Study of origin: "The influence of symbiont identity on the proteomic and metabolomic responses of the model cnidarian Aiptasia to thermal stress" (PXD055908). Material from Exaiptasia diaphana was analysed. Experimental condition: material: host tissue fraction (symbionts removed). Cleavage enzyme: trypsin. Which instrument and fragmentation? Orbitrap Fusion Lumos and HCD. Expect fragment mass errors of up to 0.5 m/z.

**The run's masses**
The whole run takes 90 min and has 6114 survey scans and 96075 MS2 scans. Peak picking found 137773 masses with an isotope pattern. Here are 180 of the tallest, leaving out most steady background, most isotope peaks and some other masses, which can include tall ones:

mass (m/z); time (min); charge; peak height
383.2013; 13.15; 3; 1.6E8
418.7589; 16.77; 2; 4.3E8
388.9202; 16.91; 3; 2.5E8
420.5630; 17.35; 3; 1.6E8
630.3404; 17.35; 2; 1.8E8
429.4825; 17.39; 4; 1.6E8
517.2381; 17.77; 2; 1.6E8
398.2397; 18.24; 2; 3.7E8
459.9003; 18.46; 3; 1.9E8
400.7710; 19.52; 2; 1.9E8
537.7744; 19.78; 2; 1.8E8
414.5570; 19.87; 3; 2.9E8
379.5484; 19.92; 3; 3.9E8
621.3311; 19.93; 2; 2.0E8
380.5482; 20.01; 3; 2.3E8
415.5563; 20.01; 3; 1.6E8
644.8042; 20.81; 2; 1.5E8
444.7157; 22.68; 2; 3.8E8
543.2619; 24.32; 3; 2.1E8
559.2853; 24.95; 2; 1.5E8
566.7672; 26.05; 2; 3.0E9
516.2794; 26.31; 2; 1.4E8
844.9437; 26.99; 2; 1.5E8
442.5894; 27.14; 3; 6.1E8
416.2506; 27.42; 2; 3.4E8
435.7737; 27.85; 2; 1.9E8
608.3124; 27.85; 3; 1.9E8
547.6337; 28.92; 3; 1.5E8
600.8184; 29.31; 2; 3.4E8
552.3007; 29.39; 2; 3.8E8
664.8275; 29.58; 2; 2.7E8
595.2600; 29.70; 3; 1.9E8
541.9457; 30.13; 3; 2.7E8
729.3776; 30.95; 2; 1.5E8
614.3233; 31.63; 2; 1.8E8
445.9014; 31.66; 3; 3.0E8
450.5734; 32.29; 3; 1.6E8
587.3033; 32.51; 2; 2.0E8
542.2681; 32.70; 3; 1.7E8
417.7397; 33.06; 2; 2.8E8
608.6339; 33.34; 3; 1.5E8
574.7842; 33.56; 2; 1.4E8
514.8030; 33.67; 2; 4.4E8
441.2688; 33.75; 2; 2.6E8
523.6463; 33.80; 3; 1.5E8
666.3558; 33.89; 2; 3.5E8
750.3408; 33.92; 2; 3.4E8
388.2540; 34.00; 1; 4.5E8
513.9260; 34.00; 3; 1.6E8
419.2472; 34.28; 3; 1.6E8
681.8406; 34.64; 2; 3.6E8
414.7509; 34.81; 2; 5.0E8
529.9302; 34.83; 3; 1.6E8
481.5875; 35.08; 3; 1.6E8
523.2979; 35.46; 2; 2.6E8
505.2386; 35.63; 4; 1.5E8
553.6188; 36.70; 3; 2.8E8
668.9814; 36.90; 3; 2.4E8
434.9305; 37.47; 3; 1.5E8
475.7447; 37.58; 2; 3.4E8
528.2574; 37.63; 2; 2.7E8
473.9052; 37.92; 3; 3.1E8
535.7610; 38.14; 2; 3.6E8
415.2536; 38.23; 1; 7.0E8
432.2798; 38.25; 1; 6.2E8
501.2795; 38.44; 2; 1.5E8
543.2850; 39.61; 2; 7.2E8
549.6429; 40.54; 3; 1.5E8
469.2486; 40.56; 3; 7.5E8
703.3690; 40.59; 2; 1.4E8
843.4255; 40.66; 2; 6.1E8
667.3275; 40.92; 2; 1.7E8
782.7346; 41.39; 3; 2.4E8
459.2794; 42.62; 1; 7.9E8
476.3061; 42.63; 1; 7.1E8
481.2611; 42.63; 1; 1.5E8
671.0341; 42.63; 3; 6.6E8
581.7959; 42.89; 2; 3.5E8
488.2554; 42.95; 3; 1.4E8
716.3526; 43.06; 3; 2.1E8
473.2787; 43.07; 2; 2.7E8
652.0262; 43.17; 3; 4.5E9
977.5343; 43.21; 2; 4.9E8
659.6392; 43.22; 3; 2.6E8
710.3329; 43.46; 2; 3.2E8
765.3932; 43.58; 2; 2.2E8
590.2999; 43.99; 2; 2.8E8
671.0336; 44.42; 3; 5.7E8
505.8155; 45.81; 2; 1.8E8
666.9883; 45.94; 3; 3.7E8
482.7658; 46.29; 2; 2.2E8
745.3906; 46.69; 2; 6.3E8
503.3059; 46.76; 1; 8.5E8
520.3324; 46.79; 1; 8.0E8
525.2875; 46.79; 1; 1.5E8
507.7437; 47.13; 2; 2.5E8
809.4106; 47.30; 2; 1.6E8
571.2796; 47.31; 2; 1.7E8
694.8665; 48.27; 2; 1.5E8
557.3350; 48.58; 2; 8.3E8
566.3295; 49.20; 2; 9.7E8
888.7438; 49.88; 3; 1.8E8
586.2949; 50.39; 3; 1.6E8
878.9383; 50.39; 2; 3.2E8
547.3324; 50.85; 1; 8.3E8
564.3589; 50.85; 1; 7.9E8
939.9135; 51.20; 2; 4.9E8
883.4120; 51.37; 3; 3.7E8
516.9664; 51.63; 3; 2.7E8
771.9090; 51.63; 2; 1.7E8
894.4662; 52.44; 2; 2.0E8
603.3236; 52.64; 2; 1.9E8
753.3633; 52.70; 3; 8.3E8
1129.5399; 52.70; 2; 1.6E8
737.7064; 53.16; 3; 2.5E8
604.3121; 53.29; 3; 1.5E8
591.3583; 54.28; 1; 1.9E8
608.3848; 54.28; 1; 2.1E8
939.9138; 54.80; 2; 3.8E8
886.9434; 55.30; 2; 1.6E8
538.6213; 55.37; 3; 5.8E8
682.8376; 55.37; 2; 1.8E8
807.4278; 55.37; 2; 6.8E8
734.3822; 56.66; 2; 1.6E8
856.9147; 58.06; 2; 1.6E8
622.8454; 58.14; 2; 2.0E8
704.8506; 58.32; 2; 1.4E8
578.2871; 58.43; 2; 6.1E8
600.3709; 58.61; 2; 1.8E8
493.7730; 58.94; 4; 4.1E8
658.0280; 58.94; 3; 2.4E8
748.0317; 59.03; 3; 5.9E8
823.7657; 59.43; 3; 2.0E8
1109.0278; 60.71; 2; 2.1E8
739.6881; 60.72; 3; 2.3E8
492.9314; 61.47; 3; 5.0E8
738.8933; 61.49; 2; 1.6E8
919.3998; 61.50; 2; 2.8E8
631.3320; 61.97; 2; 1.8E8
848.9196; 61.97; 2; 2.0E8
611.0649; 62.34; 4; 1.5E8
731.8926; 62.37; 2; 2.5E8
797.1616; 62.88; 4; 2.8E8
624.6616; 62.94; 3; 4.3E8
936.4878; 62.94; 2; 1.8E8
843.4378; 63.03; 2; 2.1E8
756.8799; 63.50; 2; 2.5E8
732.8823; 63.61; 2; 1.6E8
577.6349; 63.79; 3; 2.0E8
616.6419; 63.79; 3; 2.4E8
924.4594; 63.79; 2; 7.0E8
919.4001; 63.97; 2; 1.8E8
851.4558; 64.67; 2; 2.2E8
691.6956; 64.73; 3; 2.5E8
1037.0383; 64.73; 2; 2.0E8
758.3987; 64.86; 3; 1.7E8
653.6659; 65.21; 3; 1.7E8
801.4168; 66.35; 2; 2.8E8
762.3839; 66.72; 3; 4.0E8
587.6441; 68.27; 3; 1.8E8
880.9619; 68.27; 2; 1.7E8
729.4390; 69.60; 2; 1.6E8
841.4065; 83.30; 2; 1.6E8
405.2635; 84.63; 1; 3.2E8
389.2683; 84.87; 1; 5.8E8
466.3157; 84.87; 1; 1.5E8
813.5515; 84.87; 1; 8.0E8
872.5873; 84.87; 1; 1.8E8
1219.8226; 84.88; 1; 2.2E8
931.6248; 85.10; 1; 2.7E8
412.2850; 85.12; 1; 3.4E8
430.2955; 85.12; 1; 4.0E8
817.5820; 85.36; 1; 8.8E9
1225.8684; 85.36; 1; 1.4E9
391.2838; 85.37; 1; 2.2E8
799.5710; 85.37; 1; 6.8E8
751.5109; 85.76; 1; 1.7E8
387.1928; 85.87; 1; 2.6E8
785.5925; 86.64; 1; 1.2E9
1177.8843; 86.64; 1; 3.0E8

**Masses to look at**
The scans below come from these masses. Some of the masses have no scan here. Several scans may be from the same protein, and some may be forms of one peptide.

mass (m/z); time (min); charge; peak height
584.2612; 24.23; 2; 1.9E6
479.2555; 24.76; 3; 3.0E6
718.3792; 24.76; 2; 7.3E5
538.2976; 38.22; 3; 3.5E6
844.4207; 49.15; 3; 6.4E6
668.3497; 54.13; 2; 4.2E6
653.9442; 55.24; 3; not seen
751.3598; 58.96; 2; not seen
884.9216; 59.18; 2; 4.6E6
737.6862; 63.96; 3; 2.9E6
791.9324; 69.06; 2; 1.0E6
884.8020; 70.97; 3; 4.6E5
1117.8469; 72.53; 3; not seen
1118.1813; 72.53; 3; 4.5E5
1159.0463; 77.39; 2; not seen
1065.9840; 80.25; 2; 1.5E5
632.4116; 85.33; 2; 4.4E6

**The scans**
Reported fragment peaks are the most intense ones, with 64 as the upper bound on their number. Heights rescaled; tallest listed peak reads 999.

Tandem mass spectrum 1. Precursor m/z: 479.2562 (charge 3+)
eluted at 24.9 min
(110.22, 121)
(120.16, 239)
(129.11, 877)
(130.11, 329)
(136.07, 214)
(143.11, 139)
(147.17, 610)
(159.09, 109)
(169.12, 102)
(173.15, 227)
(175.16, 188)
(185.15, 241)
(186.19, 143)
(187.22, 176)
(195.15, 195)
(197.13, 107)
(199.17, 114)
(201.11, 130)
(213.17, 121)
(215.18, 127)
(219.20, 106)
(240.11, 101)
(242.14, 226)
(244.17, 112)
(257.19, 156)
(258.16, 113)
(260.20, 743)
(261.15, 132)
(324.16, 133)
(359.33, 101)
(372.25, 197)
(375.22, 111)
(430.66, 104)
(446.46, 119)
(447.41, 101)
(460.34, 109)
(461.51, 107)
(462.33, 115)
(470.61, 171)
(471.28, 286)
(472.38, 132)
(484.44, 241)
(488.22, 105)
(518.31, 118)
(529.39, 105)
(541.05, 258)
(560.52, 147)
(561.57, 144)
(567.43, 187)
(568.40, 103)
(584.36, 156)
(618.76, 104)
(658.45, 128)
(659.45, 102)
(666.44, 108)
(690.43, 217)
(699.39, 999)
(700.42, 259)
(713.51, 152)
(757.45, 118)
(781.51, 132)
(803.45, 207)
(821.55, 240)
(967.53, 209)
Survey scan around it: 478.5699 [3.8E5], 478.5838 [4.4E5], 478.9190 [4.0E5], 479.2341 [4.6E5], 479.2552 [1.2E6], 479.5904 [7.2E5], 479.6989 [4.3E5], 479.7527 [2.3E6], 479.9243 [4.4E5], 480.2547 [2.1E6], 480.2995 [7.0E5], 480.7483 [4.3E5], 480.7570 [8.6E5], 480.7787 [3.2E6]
What it could be:
- AGQVLGEDVYTKR (95%)
Ion assignments:
m/z 129.11: b2
m/z 136.07: immonium Y
m/z 175.16: y1
m/z 240.11: b3-NH3
m/z 257.19: b3
m/z 484.44: y8++
m/z 541.05: y9++
m/z 567.43: y4 or b11++
m/z 666.44: y5
m/z 781.51: y6
m/z 967.53: y8

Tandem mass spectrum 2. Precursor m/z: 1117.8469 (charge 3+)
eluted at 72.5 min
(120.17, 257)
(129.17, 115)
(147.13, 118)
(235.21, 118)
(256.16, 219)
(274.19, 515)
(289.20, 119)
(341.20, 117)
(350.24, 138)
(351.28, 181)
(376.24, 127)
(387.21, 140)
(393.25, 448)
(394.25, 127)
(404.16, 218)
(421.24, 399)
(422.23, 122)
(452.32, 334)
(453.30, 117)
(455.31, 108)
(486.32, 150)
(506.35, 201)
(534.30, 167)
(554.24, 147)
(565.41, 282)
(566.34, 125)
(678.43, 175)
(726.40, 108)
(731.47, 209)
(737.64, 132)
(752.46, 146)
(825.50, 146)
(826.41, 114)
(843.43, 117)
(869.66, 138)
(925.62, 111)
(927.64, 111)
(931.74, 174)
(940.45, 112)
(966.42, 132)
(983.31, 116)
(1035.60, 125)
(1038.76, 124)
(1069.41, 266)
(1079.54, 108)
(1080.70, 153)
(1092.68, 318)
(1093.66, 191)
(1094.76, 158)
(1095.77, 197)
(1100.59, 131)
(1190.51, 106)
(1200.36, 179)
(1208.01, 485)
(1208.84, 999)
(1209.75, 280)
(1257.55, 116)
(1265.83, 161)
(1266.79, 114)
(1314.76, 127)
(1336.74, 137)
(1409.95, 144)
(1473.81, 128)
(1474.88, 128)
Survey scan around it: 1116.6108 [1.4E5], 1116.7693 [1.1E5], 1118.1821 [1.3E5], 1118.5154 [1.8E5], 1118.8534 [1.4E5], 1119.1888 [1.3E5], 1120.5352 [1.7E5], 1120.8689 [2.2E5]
What it could be:
- ASDFIC(+57.02)QDPENNVC(+57.02)EVHEDGPLFILTGFK (99%)
Ion assignments:
m/z 120.17: immonium F
m/z 129.17: y1-H2O
m/z 147.13: y1
m/z 256.16: b3-H2O
m/z 274.19: b3
m/z 351.28: y3
m/z 393.25: a4
m/z 421.24: b4
m/z 422.23: b4 M+1
m/z 452.32: y4
m/z 453.30: y4 M+1
m/z 506.35: a5
m/z 534.30: b5
m/z 565.41: y5
m/z 566.34: y5 M+1
m/z 678.43: y6
m/z 737.64: y13++
m/z 825.50: y7
m/z 931.74: y16++
m/z 1035.60: y9
m/z 1092.68: y10
m/z 1093.66: y10 M+1
m/z 1265.83: y22++
m/z 1336.74: y12
m/z 1409.95: y24++
m/z 1473.81: y13
m/z 1474.88: y13 M+1

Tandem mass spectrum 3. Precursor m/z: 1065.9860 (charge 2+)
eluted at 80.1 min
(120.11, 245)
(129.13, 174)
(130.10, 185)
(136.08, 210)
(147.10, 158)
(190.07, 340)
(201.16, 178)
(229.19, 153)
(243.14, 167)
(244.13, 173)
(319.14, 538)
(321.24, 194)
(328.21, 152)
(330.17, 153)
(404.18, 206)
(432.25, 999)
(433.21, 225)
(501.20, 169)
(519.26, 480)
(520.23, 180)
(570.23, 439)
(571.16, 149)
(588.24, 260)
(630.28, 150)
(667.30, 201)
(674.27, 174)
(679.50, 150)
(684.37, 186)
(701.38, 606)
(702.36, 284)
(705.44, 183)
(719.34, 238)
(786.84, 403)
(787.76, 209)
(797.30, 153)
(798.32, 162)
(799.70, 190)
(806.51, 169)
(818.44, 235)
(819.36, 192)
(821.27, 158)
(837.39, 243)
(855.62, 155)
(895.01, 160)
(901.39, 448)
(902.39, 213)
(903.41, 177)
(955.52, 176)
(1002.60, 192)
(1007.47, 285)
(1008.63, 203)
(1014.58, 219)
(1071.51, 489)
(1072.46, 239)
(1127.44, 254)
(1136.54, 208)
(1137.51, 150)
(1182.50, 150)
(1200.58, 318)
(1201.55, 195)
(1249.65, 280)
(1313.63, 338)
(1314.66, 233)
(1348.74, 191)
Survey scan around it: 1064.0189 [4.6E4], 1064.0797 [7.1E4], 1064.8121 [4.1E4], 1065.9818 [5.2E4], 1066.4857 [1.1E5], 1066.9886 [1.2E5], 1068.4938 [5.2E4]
What it could be:
- (+42.01)-M(+15.99)ELSSLVIEGLSM(+15.99)C(+57.02)GESSK (99%)
Ion assignments:
m/z 129.13: y1-H2O
m/z 130.10: y1-NH3
m/z 147.10: y1
m/z 190.07: b1
m/z 319.14: b2
m/z 321.24: y3
m/z 404.18: a3
m/z 432.25: b3
m/z 501.20: b4-H2O
m/z 519.26: b4
m/z 520.23: b4 M+1
m/z 588.24: b5-H2O
m/z 667.30: y6
m/z 701.38: b6-H2O
m/z 702.36: b6-H2O M+1
m/z 719.34: b6
m/z 797.30: y7-NH3
m/z 818.44: b7
m/z 901.39: y8
m/z 902.39: y8 M+1
m/z 1014.58: y9
m/z 1071.51: y10
m/z 1072.46: y10 M+1
m/z 1182.50: y11-H2O
m/z 1200.58: y11
m/z 1201.55: y11 M+1
m/z 1313.63: y12
m/z 1314.66: y12 M+1

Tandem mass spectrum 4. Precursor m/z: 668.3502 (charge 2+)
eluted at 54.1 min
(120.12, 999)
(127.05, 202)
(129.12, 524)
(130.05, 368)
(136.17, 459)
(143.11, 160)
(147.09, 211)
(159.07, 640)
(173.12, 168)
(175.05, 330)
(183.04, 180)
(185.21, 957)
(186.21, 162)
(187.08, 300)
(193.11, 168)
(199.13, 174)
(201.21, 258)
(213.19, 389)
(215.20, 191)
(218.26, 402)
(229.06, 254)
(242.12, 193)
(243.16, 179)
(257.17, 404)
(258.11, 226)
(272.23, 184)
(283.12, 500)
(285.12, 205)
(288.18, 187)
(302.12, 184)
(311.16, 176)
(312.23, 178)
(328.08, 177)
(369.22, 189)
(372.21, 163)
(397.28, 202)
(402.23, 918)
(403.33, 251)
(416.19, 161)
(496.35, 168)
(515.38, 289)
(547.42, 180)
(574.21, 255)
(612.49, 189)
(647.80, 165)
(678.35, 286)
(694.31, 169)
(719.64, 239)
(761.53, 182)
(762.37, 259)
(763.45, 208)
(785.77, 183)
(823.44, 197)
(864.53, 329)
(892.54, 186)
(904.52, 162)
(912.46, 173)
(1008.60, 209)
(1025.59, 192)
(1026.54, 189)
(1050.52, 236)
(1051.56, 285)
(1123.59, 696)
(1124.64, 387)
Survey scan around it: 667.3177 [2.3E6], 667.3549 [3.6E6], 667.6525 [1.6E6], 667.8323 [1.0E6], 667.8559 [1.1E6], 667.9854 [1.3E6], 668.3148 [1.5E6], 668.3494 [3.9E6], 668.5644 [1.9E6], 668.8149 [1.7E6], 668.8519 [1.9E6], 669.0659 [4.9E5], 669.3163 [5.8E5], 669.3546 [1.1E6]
What it could be:
- VLDGSWYLPSAK (99%)
Ion assignments:
m/z 129.12: y1-H2O
m/z 136.17: immonium Y
m/z 147.09: y1
m/z 159.07: immonium W
m/z 185.21: a2
m/z 201.21: y2-NH3
m/z 213.19: b2
m/z 218.26: y2
m/z 288.18: y3-NH3
m/z 402.23: y4
m/z 403.33: y4 M+1
m/z 515.38: y5
m/z 678.35: y6
m/z 864.53: y7
m/z 1008.60: y9
m/z 1123.59: y10
m/z 1124.64: y10 M+1

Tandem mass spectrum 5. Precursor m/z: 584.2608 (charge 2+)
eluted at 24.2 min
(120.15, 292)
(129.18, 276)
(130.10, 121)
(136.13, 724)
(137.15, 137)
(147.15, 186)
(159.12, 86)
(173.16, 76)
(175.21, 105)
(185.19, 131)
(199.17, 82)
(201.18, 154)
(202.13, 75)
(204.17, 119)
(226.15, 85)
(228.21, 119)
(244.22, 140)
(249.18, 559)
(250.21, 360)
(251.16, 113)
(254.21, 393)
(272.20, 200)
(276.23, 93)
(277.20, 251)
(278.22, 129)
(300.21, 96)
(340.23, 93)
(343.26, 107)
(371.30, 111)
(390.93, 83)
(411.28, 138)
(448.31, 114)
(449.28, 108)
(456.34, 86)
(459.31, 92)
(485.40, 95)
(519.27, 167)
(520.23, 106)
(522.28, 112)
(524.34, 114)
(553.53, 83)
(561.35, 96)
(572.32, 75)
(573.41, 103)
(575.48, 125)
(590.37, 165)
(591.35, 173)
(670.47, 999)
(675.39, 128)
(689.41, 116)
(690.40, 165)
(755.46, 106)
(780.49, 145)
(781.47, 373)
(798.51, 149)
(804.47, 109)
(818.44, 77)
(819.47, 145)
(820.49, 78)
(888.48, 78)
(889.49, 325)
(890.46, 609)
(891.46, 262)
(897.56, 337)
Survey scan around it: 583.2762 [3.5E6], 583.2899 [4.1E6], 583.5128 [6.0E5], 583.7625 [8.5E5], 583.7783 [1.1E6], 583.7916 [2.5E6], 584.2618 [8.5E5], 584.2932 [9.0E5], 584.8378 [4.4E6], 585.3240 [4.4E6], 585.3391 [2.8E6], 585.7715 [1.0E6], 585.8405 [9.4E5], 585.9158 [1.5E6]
What it could be:
- ESFENEDIGK (85%)
Ion assignments:
m/z 120.15: immonium F
m/z 129.18: y1-H2O
m/z 147.15: y1
m/z 199.17: b2-H2O
m/z 204.17: y2
m/z 300.21: y3-NH3
m/z 561.35: y5
m/z 575.48: precursor-H2O++
m/z 675.39: y6
m/z 804.47: y7

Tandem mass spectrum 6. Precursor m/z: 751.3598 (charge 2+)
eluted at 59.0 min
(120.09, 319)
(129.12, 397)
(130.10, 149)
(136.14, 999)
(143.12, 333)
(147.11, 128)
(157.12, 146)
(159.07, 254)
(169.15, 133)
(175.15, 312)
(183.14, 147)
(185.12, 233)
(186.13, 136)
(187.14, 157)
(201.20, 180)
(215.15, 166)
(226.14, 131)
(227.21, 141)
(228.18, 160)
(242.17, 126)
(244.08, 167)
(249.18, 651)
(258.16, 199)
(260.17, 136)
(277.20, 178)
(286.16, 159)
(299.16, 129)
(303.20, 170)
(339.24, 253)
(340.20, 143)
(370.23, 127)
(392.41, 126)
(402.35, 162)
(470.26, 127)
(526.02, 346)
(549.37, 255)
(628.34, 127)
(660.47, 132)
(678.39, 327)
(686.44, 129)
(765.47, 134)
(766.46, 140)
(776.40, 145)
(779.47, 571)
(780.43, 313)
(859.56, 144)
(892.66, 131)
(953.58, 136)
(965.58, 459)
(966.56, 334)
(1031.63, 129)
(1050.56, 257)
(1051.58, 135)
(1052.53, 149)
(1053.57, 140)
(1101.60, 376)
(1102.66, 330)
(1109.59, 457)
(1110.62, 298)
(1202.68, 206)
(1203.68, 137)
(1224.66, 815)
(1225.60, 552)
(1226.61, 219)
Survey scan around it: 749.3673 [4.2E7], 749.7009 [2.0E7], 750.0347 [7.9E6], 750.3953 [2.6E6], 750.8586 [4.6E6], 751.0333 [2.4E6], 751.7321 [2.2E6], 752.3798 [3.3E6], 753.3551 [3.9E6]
What it could be:
- LYDGSWTEFVQR isolated at M+1 (99%)
Ion assignments:
m/z 120.09: immonium F
m/z 136.14: immonium Y
m/z 157.12: y1-H2O
m/z 159.07: immonium W
m/z 175.15: y1
m/z 249.18: a2
m/z 277.20: b2
m/z 286.16: y2-NH3
m/z 303.20: y2
m/z 402.35: y3
m/z 549.37: y4
m/z 660.47: y5-H2O
m/z 678.39: y5
m/z 779.47: y6
m/z 780.43: y6 M+1
m/z 965.58: y7
m/z 966.56: y7 M+1
m/z 1052.53: y8
m/z 1109.59: y9
m/z 1110.62: y9 M+1
m/z 1224.66: y10
m/z 1225.60: y10 M+1

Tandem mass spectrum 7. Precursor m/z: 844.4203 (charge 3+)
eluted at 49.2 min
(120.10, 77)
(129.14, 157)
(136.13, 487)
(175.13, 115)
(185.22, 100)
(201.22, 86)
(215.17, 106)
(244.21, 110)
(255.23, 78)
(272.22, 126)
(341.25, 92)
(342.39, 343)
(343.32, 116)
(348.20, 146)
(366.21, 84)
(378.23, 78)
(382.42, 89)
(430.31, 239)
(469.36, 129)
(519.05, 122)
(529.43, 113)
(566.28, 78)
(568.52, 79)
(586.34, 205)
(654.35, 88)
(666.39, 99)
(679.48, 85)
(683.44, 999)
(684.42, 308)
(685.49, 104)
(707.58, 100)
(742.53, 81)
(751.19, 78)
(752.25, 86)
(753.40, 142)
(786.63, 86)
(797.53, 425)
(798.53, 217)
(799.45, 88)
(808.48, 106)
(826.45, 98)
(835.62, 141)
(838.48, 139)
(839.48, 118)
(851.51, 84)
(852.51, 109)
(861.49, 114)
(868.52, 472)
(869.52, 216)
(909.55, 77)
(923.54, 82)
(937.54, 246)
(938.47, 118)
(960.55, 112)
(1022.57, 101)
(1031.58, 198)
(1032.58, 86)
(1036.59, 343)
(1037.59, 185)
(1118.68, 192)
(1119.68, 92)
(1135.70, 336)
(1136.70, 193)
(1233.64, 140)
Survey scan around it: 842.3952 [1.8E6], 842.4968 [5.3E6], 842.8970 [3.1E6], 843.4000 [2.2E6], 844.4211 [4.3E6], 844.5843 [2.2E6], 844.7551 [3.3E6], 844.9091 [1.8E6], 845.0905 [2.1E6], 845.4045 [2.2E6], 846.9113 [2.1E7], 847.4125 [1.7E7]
What it could be:
- LGITNDSHVVVYDSYANPGVSAPR (99%)
Ion assignments:
m/z 136.13: immonium Y
m/z 175.13: y1
m/z 255.23: y2-NH3
m/z 272.22: y2
m/z 342.39: y7++
m/z 430.31: y4
m/z 469.36: b9++
m/z 519.05: b10++
m/z 529.43: y5
m/z 586.34: y6
m/z 666.39: y7-NH3
m/z 683.44: y7
m/z 684.42: y7 M+1
m/z 707.58: b13++
m/z 751.19: b14++
m/z 797.53: y8
m/z 798.53: y8 M+1
m/z 838.48: b8
m/z 851.51: y9-NH3
m/z 868.52: y9
m/z 869.52: y9 M+1
m/z 909.55: a9
m/z 937.54: b9
m/z 938.47: b9 M+1
m/z 1031.58: y10
m/z 1032.58: y10 M+1
m/z 1036.59: b10
m/z 1037.59: b10 M+1
m/z 1118.68: y11 or b11-NH3
m/z 1135.70: b11
m/z 1136.70: b11 M+1
m/z 1233.64: y12

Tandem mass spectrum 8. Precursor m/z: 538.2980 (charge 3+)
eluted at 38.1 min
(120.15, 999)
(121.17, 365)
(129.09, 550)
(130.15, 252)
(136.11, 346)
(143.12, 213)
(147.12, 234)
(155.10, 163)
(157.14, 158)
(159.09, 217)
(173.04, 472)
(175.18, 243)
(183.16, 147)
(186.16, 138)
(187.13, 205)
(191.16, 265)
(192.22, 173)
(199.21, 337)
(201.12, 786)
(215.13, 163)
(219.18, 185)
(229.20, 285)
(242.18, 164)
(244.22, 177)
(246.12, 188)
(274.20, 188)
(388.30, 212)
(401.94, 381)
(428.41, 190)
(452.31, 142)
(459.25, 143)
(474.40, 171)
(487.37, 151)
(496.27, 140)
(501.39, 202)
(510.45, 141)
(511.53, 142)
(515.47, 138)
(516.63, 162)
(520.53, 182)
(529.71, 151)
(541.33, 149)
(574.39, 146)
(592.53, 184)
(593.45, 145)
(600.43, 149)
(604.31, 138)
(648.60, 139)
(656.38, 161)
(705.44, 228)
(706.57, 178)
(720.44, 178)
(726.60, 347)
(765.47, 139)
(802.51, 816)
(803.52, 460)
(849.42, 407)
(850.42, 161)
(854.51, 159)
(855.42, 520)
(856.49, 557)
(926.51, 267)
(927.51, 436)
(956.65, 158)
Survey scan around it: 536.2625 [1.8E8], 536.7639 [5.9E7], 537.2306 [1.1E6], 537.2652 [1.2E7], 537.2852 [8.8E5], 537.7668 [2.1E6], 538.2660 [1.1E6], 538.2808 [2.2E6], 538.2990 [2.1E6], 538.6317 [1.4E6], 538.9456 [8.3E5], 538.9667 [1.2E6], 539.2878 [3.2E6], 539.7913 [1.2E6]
What it could be:
- AEEVDLTEPQLIKK (99%)
Ion assignments:
m/z 129.09: y1-H2O
m/z 147.12: y1
m/z 173.04: a2
m/z 201.12: b2
m/z 388.30: y3
m/z 428.41: y7++
m/z 501.39: y4
m/z 604.31: b11-H2O++
m/z 726.60: y6
m/z 855.42: y7
m/z 956.65: y8

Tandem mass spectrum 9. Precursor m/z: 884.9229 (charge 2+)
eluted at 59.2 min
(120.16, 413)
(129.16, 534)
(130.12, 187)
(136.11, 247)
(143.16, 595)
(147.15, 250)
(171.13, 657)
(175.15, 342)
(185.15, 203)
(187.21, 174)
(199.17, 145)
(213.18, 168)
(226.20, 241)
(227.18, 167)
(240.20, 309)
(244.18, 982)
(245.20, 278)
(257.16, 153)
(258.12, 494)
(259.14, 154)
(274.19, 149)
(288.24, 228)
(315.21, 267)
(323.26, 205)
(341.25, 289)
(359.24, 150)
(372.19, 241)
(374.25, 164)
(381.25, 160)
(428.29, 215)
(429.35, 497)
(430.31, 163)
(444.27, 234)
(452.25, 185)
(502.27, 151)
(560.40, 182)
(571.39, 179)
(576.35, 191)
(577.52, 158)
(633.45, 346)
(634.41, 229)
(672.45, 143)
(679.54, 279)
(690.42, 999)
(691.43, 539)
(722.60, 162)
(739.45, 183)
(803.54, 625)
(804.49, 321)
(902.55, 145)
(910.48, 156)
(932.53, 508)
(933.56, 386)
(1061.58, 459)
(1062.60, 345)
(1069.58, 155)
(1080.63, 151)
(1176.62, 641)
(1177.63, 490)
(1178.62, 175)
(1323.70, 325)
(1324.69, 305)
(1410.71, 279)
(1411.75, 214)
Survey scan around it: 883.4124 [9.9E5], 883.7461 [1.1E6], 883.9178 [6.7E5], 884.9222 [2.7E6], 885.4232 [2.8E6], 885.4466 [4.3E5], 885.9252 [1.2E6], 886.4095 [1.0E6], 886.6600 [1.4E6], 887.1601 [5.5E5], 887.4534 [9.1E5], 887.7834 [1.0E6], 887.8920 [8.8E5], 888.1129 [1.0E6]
What it could be:
- GLSTSFDEELGGFGGAPK (99%)
Ion assignments:
m/z 120.16: immonium F
m/z 129.16: y1-H2O
m/z 143.16: a2
m/z 147.15: y1
m/z 171.13: b2
m/z 226.20: y2-H2O
m/z 240.20: b3-H2O
m/z 244.18: y2
m/z 258.12: b3
m/z 315.21: y3
m/z 341.25: b4-H2O
m/z 359.24: b4
m/z 372.19: y4
m/z 428.29: b5-H2O
m/z 429.35: y5
m/z 430.31: y5 M+1
m/z 576.35: y6
m/z 633.45: y7
m/z 672.45: y8-H2O
m/z 690.42: y8
m/z 691.43: y8 M+1
m/z 803.54: y9
m/z 804.49: y9 M+1
m/z 932.53: y10
m/z 933.56: y10 M+1
m/z 1061.58: y11
m/z 1062.60: y11 M+1
m/z 1176.62: y12
m/z 1177.63: y12 M+1
m/z 1323.70: y13
m/z 1324.69: y13 M+1
m/z 1410.71: y14
m/z 1411.75: y14 M+1

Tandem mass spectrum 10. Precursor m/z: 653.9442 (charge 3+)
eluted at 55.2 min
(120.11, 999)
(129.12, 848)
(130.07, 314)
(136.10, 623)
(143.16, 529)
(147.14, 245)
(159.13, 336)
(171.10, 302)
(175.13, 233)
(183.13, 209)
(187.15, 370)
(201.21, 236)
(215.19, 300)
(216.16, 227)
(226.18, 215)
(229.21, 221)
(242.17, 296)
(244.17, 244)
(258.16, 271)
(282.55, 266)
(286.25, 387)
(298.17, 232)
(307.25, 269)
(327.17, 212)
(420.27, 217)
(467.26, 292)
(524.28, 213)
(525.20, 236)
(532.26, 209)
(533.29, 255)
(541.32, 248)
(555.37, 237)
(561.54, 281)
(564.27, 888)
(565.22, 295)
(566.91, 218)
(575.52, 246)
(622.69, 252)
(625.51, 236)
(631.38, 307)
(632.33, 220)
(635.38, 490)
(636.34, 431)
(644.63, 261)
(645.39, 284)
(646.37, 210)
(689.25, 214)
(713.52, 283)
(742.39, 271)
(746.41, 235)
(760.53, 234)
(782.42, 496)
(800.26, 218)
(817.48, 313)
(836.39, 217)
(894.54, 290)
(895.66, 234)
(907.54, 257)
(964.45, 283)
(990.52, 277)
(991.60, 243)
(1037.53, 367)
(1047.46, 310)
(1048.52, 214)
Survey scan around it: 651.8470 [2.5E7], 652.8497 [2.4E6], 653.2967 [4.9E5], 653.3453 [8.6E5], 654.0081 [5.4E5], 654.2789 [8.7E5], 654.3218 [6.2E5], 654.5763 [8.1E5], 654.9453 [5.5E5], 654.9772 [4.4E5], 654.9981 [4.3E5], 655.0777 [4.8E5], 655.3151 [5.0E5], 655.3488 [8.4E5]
What it could be:
- FC(+57.02)EHDFQTLFAPC(+57.02)C(+57.02)K (99%)
Ion assignments:
m/z 120.11: immonium F
m/z 129.12: y1-H2O
m/z 147.14: y1
m/z 307.25: y2
m/z 467.26: y3
m/z 524.28: b8-H2O++
m/z 533.29: b8++
m/z 564.27: y4
m/z 565.22: y4 M+1
m/z 635.38: y5
m/z 689.25: b5
m/z 782.42: y6
m/z 836.39: b6
m/z 964.45: b7
m/z 1047.46: b8-H2O
m/z 1048.52: b8-H2O M+1

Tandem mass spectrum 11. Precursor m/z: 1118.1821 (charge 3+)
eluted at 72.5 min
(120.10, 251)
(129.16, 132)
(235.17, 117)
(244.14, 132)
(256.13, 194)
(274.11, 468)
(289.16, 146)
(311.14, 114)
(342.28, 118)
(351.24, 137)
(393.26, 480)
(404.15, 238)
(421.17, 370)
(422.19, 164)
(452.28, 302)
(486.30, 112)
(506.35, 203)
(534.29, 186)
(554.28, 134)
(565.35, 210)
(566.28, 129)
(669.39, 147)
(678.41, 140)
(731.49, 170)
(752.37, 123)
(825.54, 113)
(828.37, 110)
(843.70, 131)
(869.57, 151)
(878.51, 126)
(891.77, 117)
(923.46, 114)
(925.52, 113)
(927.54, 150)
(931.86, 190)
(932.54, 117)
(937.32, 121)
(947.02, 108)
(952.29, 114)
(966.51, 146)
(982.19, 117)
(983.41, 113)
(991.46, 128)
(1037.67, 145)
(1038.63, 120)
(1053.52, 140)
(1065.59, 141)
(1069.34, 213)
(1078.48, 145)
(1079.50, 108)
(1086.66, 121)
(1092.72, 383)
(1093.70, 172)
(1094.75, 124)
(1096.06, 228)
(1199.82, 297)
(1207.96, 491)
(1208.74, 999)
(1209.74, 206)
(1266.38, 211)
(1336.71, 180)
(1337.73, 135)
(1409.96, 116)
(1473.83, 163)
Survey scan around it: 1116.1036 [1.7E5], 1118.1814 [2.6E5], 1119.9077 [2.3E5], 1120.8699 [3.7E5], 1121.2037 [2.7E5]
What it could be:
- ASDFIC(+57.02)QDPENNVC(+57.02)EVHEDGPLFILTGFK isolated at M+1 (85%)
- ASDFIC(+57.02)QDPENN(+0.98)VC(+57.02)EVHEDGPLFILTGFK (5%)
The extra dalton could be deamidation or an isotope peak.
Ion assignments (top candidate):
m/z 120.10: immonium F
m/z 129.16: y1-H2O
m/z 256.13: b3-H2O
m/z 274.11: b3
m/z 351.24: y3
m/z 393.26: a4
m/z 421.17: b4
m/z 452.28: y4
m/z 534.29: b5
m/z 565.35: y5
m/z 678.41: y6
m/z 825.54: y7
m/z 937.32: b8
m/z 1092.72: y10
m/z 1093.70: y10 M+1
m/z 1207.96: b21++ or y21++
m/z 1336.71: y12
m/z 1409.96: y24++
m/z 1473.83: y13

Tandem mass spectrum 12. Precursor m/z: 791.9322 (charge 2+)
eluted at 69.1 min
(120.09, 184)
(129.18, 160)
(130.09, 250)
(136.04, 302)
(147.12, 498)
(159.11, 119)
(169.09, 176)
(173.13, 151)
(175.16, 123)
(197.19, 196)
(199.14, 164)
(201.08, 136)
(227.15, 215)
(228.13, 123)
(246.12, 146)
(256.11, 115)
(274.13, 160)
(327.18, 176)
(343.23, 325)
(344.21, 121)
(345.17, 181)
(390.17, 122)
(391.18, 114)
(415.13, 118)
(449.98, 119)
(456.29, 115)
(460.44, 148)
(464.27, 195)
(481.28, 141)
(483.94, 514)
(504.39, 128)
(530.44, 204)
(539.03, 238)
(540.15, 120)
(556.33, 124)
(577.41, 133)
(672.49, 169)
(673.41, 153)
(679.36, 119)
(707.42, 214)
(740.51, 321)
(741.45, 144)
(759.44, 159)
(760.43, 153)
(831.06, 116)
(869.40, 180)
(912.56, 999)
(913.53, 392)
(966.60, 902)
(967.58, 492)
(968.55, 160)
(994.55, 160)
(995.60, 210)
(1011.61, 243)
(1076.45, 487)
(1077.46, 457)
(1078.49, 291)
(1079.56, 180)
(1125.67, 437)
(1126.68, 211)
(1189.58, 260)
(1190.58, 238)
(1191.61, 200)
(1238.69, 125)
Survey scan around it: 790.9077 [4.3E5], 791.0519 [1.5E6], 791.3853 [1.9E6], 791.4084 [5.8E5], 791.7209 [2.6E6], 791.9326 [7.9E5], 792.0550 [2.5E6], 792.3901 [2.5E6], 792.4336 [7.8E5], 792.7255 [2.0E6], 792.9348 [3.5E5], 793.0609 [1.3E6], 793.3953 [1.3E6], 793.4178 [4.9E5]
What it could be:
- GDTAINVPVWELLR (99%)
Ion assignments:
m/z 159.11: immonium W
m/z 173.13: b2
m/z 175.16: y1
m/z 246.12: a3
m/z 256.11: b3-H2O
m/z 274.13: b3
m/z 327.18: b4-H2O
m/z 345.17: b4
m/z 530.44: y4
m/z 912.56: y7
m/z 913.53: y7 M+1
m/z 994.55: y8-NH3
m/z 1011.61: y8
m/z 1125.67: y9
m/z 1126.68: y9 M+1
m/z 1238.69: y10

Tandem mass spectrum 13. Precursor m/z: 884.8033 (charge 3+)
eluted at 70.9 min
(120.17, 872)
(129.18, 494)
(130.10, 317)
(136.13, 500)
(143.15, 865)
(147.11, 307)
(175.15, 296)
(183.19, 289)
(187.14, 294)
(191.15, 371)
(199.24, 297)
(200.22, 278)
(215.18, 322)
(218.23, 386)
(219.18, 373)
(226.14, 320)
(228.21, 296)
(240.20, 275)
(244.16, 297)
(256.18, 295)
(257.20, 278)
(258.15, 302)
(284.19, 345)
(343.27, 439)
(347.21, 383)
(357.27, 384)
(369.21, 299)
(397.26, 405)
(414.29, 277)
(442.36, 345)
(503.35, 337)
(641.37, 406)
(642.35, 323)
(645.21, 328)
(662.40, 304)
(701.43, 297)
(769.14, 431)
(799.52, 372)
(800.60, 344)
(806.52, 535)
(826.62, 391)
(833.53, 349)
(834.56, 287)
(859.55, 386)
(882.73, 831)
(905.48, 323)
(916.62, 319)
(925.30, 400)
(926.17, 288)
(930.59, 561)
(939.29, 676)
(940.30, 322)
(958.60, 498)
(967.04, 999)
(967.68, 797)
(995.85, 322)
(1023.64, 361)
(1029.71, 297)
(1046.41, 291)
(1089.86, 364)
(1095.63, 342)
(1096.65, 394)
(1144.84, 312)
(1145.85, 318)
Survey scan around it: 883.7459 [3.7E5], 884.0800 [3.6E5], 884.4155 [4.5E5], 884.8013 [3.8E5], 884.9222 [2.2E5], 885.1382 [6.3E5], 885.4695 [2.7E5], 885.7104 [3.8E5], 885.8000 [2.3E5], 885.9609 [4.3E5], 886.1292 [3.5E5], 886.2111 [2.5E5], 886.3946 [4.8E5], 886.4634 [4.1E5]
What it could be:
- FAQQSTIIINAIQEHVNELGLDAK (99%)
Ion assignments:
m/z 120.17: immonium F
m/z 129.18: y1-H2O
m/z 147.11: y1
m/z 191.15: a2
m/z 218.23: y2
m/z 347.21: b3
m/z 503.35: y5
m/z 769.14: y14++
m/z 859.55: y8
m/z 882.73: y16++
m/z 939.29: y17++
m/z 958.60: y9
m/z 995.85: y18++
m/z 1046.41: y19++
m/z 1089.86: y20++
m/z 1095.63: y10

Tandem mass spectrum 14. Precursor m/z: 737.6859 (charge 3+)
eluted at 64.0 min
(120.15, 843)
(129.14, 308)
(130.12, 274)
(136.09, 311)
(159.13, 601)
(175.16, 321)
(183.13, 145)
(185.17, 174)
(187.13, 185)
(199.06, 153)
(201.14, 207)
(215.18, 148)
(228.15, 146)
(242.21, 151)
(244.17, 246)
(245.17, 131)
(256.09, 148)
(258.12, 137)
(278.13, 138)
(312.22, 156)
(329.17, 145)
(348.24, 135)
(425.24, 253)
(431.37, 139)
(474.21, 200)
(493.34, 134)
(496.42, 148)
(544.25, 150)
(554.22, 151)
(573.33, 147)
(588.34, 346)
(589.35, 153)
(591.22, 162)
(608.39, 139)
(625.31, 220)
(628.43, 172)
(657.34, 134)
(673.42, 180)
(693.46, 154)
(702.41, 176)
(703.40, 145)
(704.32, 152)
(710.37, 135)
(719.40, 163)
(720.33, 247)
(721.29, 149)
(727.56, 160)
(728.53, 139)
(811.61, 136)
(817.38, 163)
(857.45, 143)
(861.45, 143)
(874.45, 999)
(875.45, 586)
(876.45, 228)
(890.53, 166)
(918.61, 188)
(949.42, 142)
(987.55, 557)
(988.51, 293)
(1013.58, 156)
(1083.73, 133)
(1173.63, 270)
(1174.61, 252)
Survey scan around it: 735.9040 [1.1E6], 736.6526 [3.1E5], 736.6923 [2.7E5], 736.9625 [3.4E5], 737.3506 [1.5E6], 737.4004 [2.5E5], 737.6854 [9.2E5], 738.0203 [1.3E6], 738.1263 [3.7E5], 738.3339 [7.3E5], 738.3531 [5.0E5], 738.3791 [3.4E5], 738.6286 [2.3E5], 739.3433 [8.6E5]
What it could be:
- TGFGNLNGEFWLGNDYIHR isolated at M+1 (98%)
Ion assignments:
m/z 120.15: immonium F
m/z 136.09: immonium Y
m/z 175.16: y1
m/z 278.13: a3
m/z 312.22: y2
m/z 425.24: y3
m/z 573.33: b6-NH3
m/z 588.34: y4
m/z 589.35: y4 M+1
m/z 703.40: y5
m/z 704.32: b7
m/z 817.38: y6
m/z 857.45: y7-NH3
m/z 874.45: y7
m/z 875.45: y7 M+1
m/z 890.53: b9
m/z 987.55: y8
m/z 988.51: y8 M+1
m/z 1173.63: y9
m/z 1174.61: y9 M+1

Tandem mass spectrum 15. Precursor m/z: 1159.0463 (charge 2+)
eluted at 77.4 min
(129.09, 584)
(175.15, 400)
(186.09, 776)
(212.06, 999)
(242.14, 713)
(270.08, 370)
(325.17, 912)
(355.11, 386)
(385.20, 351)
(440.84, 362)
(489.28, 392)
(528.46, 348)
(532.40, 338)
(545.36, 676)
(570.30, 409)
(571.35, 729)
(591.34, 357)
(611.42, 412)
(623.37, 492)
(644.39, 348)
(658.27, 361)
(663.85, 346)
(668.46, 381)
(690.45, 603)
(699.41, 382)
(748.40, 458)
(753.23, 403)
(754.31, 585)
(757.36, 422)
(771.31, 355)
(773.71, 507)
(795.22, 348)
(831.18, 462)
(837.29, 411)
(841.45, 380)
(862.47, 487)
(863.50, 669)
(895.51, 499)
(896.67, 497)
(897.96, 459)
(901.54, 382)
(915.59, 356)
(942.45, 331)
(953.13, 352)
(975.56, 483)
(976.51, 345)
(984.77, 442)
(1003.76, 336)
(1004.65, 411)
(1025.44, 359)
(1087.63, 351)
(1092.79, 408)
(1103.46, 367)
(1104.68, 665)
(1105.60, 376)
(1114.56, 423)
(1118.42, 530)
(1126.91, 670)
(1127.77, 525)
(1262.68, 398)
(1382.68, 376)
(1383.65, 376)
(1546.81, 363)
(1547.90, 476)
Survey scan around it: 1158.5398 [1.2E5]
What it could be:
- ANFNPNLVC(+57.02)DFEFIM(+15.99)NNIK isolated at M+1 (45%)
Ion assignments:
m/z 129.09: y1-H2O
m/z 186.09: b2
m/z 242.14: y2-H2O
m/z 658.27: b6
m/z 748.40: y6
m/z 754.31: b7-NH3
m/z 771.31: b7
m/z 895.51: y7

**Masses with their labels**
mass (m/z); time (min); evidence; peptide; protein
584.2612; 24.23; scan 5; ESFENEDIGK; Spermatogenesis-associated protein 20-like TRX domain-containing protein (A0A913YRN8)
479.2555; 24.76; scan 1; AGQVLGEDVYTKR; Spermatogenesis-associated protein 20-like TRX domain-containing protein (A0A913YRN8)
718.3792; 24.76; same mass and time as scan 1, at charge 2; AGQVLGEDVYTKR; Spermatogenesis-associated protein 20-like TRX domain-containing protein (A0A913YRN8)
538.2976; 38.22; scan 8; AEEVDLTEPQLIKK; MACPF domain-containing protein (A0A913WPF2)
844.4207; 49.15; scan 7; LGITNDSHVVVYDSYANPGVSAPR; Rhodanese domain-containing protein (A0A913YB54)
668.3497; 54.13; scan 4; VLDGSWYLPSAK; Rhodanese domain-containing protein (A0A913YB54)
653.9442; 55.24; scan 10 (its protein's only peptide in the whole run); FC(+57.02)EHDFQTLFAPC(+57.02)C(+57.02)K; LIM domain-containing protein (A0A913XIK3) (rests on one peptide)
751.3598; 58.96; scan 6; LYDGSWTEFVQR isolated at M+1; Rhodanese domain-containing protein (A0A913YB54)
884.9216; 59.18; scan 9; GLSTSFDEELGGFGGAPK; Spermatogenesis-associated protein 20-like TRX domain-containing protein (A0A913YRN8)
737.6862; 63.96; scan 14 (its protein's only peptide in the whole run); TGFGNLNGEFWLGNDYIHR isolated at M+1; Uncharacterized protein (A0A913YHT2) (rests on one peptide)
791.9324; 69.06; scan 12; GDTAINVPVWELLR; MACPF domain-containing protein (A0A913WPF2)
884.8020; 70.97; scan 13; FAQQSTIIINAIQEHVNELGLDAK; Spermatogenesis-associated protein 20-like TRX domain-containing protein (A0A913YRN8)
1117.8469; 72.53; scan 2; ASDFIC(+57.02)QDPENNVC(+57.02)EVHEDGPLFILTGFK; MACPF domain-containing protein (A0A913WPF2)
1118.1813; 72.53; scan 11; ASDFIC(+57.02)QDPENNVC(+57.02)EVHEDGPLFILTGFK isolated at M+1; MACPF domain-containing protein (A0A913WPF2)
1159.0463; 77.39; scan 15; ANFNPNLVC(+57.02)DFEFIM(+15.99)NNIK isolated at M+1 (only a guess); Rhodanese domain-containing protein (A0A913YB54), if the peptide is right
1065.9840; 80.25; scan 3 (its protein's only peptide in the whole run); (+42.01)-M(+15.99)ELSSLVIEGLSM(+15.99)C(+57.02)GESSK; COMM domain-containing protein 3 (A0A913WPT9) (rests on one peptide)
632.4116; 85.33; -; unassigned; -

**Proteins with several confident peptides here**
- Scans 1, 5, 9 and 13: 4 peptides of Spermatogenesis-associated protein 20-like TRX domain-containing protein (A0A913YRN8). These scans cover residues 118-127, 211-234, 248-265 and 519-531 of its 786 residues.
- Scans 2, 8, 11 and 12: 3 peptides of MACPF domain-containing protein (A0A913WPF2). These scans cover residues 10-23, 570-583 and 663-691 of its 739 residues.
- Scans 4, 6 and 7: 3 peptides of Rhodanese domain-containing protein (A0A913YB54). These scans cover residues 25-36, 83-106 and 272-283 of its 293 residues. Scan 15 may belong here too.